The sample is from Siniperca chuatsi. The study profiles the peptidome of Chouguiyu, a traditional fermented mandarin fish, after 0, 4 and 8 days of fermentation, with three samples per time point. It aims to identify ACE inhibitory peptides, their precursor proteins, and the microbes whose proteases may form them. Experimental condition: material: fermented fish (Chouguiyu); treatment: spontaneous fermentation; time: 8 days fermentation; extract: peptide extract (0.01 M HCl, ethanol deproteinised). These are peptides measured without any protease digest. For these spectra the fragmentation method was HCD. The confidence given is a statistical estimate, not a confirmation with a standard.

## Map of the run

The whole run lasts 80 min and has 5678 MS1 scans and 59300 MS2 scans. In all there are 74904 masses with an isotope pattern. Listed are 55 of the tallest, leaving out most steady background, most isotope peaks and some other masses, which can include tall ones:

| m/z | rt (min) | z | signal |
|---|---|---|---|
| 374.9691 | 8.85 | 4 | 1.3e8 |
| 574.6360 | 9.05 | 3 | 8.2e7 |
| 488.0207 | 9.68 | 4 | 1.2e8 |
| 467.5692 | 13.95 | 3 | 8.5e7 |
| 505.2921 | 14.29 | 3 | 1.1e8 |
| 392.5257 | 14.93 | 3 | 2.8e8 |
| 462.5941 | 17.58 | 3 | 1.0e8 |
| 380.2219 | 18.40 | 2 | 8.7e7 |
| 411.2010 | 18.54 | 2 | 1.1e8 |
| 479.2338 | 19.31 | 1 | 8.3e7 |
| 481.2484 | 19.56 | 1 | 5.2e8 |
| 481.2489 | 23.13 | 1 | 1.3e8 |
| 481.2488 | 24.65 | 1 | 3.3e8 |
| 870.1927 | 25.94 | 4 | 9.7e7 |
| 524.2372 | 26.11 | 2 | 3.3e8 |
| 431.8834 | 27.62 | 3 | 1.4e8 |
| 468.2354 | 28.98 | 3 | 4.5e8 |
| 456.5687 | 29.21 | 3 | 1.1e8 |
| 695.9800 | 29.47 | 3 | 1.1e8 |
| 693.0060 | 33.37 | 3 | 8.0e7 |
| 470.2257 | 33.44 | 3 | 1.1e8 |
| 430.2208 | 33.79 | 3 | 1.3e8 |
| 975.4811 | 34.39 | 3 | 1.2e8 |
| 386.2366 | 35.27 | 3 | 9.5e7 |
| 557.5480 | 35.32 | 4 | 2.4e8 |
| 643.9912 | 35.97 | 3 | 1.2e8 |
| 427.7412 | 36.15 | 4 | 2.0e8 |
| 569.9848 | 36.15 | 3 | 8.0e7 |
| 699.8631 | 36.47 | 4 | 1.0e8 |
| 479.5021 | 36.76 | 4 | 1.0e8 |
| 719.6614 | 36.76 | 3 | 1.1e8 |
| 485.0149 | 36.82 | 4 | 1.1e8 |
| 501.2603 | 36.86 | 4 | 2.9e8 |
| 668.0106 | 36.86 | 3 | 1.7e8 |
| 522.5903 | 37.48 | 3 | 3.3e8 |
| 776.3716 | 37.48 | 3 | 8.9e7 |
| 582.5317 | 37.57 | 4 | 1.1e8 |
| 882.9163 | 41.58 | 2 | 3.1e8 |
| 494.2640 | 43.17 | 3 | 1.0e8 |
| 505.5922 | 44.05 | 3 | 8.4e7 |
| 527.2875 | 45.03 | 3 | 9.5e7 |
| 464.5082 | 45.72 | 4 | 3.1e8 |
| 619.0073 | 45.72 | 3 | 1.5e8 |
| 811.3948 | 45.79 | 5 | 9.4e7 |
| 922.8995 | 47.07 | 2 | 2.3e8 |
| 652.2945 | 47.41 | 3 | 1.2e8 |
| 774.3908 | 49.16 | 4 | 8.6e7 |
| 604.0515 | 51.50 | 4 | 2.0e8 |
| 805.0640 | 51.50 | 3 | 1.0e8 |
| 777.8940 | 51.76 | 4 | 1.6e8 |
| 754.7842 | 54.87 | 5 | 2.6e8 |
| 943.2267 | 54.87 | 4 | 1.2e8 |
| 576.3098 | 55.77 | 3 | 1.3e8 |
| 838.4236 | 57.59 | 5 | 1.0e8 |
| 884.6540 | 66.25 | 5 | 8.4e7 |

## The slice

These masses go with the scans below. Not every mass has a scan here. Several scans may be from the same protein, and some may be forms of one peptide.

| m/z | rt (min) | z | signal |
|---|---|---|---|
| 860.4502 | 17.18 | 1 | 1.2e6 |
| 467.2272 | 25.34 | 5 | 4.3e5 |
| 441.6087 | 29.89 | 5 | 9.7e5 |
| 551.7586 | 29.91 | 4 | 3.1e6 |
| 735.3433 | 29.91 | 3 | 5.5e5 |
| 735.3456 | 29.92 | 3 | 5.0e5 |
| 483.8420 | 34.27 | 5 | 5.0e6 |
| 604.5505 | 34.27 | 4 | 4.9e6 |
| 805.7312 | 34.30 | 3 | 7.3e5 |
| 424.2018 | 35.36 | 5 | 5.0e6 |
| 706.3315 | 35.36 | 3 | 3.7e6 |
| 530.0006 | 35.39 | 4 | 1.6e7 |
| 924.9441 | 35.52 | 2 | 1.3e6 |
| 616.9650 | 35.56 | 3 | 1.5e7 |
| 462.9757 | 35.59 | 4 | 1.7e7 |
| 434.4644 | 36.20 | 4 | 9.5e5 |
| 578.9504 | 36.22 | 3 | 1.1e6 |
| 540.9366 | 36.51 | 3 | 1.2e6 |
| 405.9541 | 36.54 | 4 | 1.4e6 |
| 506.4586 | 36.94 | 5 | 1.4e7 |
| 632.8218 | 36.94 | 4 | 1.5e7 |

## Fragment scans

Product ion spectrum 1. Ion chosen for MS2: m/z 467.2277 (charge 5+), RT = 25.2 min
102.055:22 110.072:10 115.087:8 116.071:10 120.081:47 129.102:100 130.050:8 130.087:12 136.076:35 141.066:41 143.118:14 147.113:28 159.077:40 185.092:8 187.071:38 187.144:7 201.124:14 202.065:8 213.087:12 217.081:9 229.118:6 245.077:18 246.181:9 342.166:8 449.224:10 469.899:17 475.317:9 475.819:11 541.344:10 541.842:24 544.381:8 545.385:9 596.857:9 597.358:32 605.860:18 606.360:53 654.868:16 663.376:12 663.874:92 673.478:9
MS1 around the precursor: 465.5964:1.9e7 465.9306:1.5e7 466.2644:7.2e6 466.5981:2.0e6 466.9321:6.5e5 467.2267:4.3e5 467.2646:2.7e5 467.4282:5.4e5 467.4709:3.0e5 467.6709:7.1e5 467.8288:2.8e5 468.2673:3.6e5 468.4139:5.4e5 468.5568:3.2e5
First choice: YKVEEEFPDLSKHNNHM(ox)AK [0.60]
Source protein: creatine kinase (C7ASM1, Siniperca chuatsi), if the peptide is right
Peak labels: 129.102 y1-H2O, 120.081 immonium F, 136.076 immonium Y, 147.113 y1, 102.055 immonium E, 469.899 y12^3, 201.124 y2-NH3, 130.087 y1-NH3, 110.072 immonium H

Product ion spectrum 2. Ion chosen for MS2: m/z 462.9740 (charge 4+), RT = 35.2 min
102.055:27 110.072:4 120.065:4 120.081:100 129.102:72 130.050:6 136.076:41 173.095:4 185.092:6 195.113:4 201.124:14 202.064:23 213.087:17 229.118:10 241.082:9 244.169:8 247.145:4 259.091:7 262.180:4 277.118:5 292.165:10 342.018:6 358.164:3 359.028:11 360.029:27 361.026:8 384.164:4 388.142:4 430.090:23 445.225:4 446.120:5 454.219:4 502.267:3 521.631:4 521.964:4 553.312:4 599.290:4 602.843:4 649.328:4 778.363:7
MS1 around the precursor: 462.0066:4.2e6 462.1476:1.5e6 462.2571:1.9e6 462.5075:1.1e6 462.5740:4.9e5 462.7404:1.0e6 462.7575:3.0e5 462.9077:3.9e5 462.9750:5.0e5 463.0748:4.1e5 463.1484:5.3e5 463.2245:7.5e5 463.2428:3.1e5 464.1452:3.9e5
First choice: YKVEEEFPDLSKHNN [0.90]
Source protein: creatine kinase (C7ASM1, Siniperca chuatsi)
Peak labels: 120.081 immonium F, 136.076 immonium Y, 102.055 immonium E, 292.165 b2, 778.363 b6, 599.290 y5, 454.219 b7-H2O^2, 110.072 immonium H, 384.164 y3, 649.328 b5, 358.164 internal-VEE, 502.267 b4-H2O

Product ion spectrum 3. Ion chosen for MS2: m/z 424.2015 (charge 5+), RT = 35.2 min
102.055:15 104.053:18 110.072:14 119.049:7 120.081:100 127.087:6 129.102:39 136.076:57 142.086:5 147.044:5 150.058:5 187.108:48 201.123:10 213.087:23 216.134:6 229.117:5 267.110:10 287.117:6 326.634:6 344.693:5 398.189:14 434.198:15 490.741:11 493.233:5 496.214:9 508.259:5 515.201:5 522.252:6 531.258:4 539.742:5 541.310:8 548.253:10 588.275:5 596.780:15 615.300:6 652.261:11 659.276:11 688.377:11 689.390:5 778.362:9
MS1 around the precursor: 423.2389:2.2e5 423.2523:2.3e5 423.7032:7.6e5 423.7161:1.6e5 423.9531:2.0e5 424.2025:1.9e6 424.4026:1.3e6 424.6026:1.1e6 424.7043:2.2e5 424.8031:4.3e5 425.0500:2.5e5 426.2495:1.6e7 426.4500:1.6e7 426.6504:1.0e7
First choice: YKVEEEFPDLSKHNNHM [0.99]
Source protein: creatine kinase (C7ASM1, Siniperca chuatsi)
Peak labels: 120.081 immonium F, 136.076 immonium Y, 213.087 internal-PD, 104.053 immonium M, 434.198 y7^2, 596.780 y10^2, 102.055 immonium E, 398.189 y10^3, 110.072 immonium H, 652.261 y5, 490.741 y8^2, 201.123 internal-LS, 548.253 y9^2, 778.362 b6, 326.634 y5^2, 287.117 y2, 216.134 internal-SK, 150.058 y1, 515.201 y4, 539.742 y9-NH3^2, 229.117 internal-VE

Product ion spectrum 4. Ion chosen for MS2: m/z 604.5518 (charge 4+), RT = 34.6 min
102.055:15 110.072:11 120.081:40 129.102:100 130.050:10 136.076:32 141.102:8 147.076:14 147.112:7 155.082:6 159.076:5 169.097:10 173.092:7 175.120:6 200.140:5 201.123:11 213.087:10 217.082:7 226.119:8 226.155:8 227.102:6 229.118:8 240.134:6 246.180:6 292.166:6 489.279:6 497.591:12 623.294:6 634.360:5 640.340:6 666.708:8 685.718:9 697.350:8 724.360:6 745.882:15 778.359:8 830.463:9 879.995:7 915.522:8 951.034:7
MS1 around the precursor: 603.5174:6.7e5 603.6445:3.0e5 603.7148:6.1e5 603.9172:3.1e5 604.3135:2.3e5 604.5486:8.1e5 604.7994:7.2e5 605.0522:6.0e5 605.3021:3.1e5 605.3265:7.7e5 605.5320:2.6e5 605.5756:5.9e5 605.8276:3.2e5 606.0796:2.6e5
Compared with scan 3, this peptide measures about 298.21 Da heavier. Shared peaks include scan 3's b6. Shifted by that mass, divided by the ion's charge: that scan's y9^2 to 697.350 (y12^2 here), y10^2 to 745.882 (y13^2 here), y10^3 to 497.591 (y13^3 here).
First choice: YKVEEEFPDLSKHNNHMAKV [0.90]
Source protein: creatine kinase (C7ASM1, Siniperca chuatsi)
Peak labels: 120.081 immonium F, 136.076 immonium Y, 102.055 immonium E, 745.882 y13^2, 497.591 y13^3, 110.072 immonium H, 778.359 b6, 697.350 y12^2, 724.360 b12-H2O^2, 246.180 y2, 292.166 b2

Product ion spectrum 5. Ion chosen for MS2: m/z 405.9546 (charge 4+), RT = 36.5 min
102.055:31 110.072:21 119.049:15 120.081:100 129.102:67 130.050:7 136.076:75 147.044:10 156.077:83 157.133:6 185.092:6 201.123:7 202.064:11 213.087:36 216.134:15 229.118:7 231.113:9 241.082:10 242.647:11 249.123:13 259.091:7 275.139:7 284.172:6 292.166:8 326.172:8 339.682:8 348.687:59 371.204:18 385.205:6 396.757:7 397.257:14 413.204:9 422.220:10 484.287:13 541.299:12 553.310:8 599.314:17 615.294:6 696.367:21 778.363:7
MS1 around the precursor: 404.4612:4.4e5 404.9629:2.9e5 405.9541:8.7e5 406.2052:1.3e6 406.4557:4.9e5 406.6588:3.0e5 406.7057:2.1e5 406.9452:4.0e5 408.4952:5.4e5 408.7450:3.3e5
Compared with scan 2, the neutral mass is about 228.08 Da lighter. The peaks in common include scan 2's b2 and b6. Shifted by that mass: that scan's y5 to 371.204 (y3 here).
First choice: YKVEEEFPDLSKH [0.99]
Source protein: creatine kinase (C7ASM1, Siniperca chuatsi)
Peak labels: 120.081 immonium F, 156.077 y1, 136.076 immonium Y, 348.687 y6^2, 213.087 internal-PD, 102.055 immonium E, 696.367 y6, 110.072 immonium H, 371.204 y3, 599.314 y5, 216.134 internal-SK, 484.287 y4, 541.299 internal-PDLSK, 242.647 y4^2, 422.220 y7^2, 241.082 internal-EE-H2O, 413.204 internal-PDLS, 326.172 internal-PDL, 292.166 b2, 339.682 y6-H2O^2, 229.118 internal-VE, 259.091 internal-EE, 201.123 internal-LS, 778.363 b6, 275.139 b2-NH3, 185.092 internal-PD-CO, 284.172 y2

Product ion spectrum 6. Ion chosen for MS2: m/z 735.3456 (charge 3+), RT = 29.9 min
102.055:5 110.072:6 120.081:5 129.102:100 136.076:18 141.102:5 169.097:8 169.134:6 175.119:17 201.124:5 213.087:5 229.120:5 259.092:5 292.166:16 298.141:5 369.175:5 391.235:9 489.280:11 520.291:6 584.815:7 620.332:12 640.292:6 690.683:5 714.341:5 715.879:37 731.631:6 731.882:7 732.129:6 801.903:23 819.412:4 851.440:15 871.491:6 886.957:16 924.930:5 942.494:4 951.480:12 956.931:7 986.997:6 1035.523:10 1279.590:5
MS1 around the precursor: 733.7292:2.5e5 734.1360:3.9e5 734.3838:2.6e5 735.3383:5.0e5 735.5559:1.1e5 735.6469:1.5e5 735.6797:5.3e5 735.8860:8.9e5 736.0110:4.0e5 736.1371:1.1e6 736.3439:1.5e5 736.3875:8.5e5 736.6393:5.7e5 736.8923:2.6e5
Compared with scan 5, the neutral mass is about 583.23 Da heavier. Shared peaks include scan 5's b2. Moved by the same mass, divided by the ion's charge: that scan's y6 to 1279.590 (y11 here), y6^2 to 640.292 (y11^2 here).
First choice: YKVEEEFPDLSKHNNHM(ox)A [0.60]
Source protein: creatine kinase (C7ASM1, Siniperca chuatsi), if the peptide is right
Peak labels: 801.903 b13^2, 136.076 immonium Y, 292.166 b2, 391.235 b3, 956.931 y16^2, 640.292 y11^2, 110.072 immonium H, 102.055 immonium E, 120.081 immonium F, 924.930 y16-CH4SO^2, 1279.590 y11

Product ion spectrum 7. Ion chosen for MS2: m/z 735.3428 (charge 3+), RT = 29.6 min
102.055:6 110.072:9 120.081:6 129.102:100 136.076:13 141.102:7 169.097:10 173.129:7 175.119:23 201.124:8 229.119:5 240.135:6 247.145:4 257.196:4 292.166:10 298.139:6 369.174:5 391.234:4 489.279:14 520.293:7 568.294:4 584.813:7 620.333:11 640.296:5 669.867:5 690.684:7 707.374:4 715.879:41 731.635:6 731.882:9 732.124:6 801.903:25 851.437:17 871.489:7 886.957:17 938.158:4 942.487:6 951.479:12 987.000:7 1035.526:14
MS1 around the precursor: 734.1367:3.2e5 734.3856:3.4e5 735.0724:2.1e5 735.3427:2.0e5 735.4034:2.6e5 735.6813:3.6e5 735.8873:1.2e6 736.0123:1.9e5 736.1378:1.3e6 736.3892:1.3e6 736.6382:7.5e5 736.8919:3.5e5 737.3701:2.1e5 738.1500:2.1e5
First choice: YKVEEEFPDLSKHNNHM(ox)A [0.60]
Source protein: creatine kinase (C7ASM1, Siniperca chuatsi), if the peptide is right
Peak labels: 801.903 b13^2, 136.076 immonium Y, 292.166 b2, 110.072 immonium H, 102.055 immonium E, 120.081 immonium F, 640.296 y11^2, 391.234 b3

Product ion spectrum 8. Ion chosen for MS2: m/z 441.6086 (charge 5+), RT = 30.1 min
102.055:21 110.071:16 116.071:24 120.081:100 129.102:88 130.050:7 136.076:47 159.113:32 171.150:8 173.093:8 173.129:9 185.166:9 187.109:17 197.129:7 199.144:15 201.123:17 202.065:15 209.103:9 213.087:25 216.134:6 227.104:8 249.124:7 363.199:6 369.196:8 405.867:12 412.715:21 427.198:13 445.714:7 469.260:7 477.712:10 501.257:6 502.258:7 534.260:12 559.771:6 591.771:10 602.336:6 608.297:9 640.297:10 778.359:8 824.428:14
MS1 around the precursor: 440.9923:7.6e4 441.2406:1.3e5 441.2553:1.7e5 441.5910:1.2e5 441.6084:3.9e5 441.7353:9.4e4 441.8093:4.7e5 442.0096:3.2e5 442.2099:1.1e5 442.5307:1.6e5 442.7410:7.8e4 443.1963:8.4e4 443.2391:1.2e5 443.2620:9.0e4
Relative to scan 3, the neutral mass is about 87.04 Da heavier. Shared peaks include scan 3's b6. Moved by the same mass, divided by the ion's charge: scan 3's y7^2 to 477.712 (y8^2 here), y8^2 to 534.260 (y9^2 here), y9^2 to 591.771 (y10^2 here), y10^2 to 640.297 (y11^2 here), y10^3 to 427.198 (y11^3 here).
First choice: YKVEEEFPDLSKHNNHM(ox)A [0.90]
Source protein: creatine kinase (C7ASM1, Siniperca chuatsi)
Peak labels: 120.081 immonium F, 136.076 immonium Y, 102.055 immonium E, 110.071 immonium H, 427.198 y11^3, 534.260 y9^2, 477.712 y8^2, 640.297 y11^2, 591.771 y10^2, 608.297 y11-CH4SO^2, 173.093 y2-CH4SO, 778.359 b6, 502.258 b4-H2O, 445.714 y8-CH4SO^2, 559.771 y10-CH4SO^2

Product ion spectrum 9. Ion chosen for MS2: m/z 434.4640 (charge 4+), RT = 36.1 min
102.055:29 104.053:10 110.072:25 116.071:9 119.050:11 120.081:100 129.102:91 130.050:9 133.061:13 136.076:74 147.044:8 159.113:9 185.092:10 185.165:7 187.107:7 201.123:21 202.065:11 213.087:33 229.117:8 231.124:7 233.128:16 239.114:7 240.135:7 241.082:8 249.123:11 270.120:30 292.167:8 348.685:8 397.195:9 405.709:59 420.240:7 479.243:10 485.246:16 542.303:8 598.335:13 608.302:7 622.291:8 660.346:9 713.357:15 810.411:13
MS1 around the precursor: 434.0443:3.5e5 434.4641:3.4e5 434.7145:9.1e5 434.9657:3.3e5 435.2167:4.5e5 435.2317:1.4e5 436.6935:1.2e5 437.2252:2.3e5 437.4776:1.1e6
Relative to scan 5, the neutral mass is about 114.04 Da heavier. Shared peaks include scan 5's b2. Moved by the same mass: that scan's y1 to 270.120 (y2 here), y3 to 485.246 (y4 here), y4 to 598.335 (y5 here), y5 to 713.357 (y6 here), y6 to 810.411 (y7 here).
First choice: YKVEEEFPDLSKHN [0.99]
Source protein: creatine kinase (C7ASM1, Siniperca chuatsi)
Peak labels: 120.081 immonium F, 136.076 immonium Y, 405.709 y7^2, 213.087 internal-PD, 270.120 y2, 102.055 immonium E, 110.072 immonium H, 201.123 internal-LS, 485.246 y4, 713.357 y6, 810.411 y7, 133.061 y1, 598.335 y5, 479.243 y8^2, 185.092 internal-PD-CO, 397.195 y7-NH3^2, 229.117 internal-VE, 292.167 b2

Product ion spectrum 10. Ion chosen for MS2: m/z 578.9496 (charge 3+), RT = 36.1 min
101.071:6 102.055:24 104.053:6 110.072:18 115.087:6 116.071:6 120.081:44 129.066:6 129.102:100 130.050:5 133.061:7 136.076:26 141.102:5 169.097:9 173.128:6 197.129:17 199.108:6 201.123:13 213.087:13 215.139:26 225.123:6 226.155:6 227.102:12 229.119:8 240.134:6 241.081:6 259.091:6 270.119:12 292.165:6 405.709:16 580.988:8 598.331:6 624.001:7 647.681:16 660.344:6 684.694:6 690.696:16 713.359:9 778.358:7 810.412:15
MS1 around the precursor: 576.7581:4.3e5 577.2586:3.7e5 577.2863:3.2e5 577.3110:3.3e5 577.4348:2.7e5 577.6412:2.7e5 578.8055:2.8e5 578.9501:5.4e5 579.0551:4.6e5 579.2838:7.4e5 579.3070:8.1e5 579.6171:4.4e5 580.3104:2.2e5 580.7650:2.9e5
Same neutral mass as scan 9, in a different charge state and at about the same time. The peaks in common include that scan's b2, y1, y2, y5, y6, y7 and y7^2.
First choice: YKVEEEFPDLSKHN [0.99]
Source protein: creatine kinase (C7ASM1, Siniperca chuatsi)
Peak labels: 120.081 immonium F, 136.076 immonium Y, 102.055 immonium E, 110.072 immonium H, 405.709 y7^2, 810.412 y7, 270.119 y2, 713.359 y6, 778.358 b6, 133.061 y1, 598.331 y5, 292.165 b2

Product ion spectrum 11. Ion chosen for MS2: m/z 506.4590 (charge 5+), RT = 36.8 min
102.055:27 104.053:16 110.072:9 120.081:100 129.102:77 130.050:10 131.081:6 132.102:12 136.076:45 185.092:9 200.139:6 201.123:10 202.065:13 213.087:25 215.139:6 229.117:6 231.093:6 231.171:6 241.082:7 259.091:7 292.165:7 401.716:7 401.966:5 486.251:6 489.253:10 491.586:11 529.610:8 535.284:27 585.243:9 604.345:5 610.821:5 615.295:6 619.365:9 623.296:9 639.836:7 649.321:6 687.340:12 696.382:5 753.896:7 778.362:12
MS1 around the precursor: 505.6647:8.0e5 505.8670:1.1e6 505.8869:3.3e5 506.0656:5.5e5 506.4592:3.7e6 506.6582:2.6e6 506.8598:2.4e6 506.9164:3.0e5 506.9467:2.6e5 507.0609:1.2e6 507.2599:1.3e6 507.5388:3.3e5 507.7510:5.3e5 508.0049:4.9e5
Relative to scan 4, the neutral mass is about 113.08 Da heavier. Recurring here: scan 4's b2 and b6. Shifted by that mass, divided by the ion's charge: that scan's y12^2 to 753.896 (y13^2 here), y13^3 to 535.284 (y14^3 here).
First choice: YKVEEEFPDLSKHNNHMAKVL [0.99]
Source protein: creatine kinase (C7ASM1, Siniperca chuatsi)
Peak labels: 120.081 immonium F, 136.076 immonium Y, 535.284 y14^3, 102.055 immonium E, 213.087 internal-PD, 104.053 immonium M, 778.362 b6, 132.102 y1, 201.123 internal-LS, 185.092 internal-PD-CO, 110.072 immonium H, 292.165 b2, 753.896 y13^2, 639.836 y11^2, 259.091 internal-EE, 241.082 internal-EE-H2O, 229.117 internal-VE, 649.321 b5, 231.171 y2, 200.139 internal-AK, 696.382 y12^2

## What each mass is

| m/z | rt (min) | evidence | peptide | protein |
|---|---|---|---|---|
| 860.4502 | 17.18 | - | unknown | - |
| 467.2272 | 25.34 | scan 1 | YKVEEEFPDLSKHNNHM(ox)AK (uncertain) | creatine kinase (C7ASM1), if the peptide is right |
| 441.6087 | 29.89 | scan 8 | YKVEEEFPDLSKHNNHM(ox)A | creatine kinase (C7ASM1) |
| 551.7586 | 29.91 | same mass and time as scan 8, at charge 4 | YKVEEEFPDLSKHNNHM(ox)A | creatine kinase (C7ASM1) |
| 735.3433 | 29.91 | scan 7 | YKVEEEFPDLSKHNNHM(ox)A (uncertain) | creatine kinase (C7ASM1), if the peptide is right |
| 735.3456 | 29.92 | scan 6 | YKVEEEFPDLSKHNNHM(ox)A (uncertain) | creatine kinase (C7ASM1), if the peptide is right |
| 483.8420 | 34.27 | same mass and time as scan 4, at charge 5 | YKVEEEFPDLSKHNNHMAKV | creatine kinase (C7ASM1) |
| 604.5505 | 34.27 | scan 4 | YKVEEEFPDLSKHNNHMAKV | creatine kinase (C7ASM1) |
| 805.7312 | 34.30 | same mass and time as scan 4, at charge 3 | YKVEEEFPDLSKHNNHMAKV | creatine kinase (C7ASM1) |
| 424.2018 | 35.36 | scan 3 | YKVEEEFPDLSKHNNHM | creatine kinase (C7ASM1) |
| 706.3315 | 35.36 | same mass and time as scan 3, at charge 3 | YKVEEEFPDLSKHNNHM | creatine kinase (C7ASM1) |
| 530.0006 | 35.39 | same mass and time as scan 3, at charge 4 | YKVEEEFPDLSKHNNHM | creatine kinase (C7ASM1) |
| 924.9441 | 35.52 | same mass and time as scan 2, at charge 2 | YKVEEEFPDLSKHNN | creatine kinase (C7ASM1) |
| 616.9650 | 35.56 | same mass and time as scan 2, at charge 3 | YKVEEEFPDLSKHNN | creatine kinase (C7ASM1) |
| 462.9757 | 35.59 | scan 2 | YKVEEEFPDLSKHNN | creatine kinase (C7ASM1) |
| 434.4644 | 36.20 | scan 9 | YKVEEEFPDLSKHN | creatine kinase (C7ASM1) |
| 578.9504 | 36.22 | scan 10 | YKVEEEFPDLSKHN | creatine kinase (C7ASM1) |
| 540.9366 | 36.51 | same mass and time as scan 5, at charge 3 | YKVEEEFPDLSKH | creatine kinase (C7ASM1) |
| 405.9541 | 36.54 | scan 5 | YKVEEEFPDLSKH | creatine kinase (C7ASM1) |
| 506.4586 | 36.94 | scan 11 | YKVEEEFPDLSKHNNHMAKVL | creatine kinase (C7ASM1) |
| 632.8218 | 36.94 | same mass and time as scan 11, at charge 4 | YKVEEEFPDLSKHNNHMAKVL | creatine kinase (C7ASM1) |

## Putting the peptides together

- Scans 2, 3, 4, 5, 8, 9, 10 and 11: 7 peptides of creatine kinase (C7ASM1, Siniperca chuatsi). These scans cover residues 14-34 of its 381 residues. Scans 1, 6 and 7 may belong here too.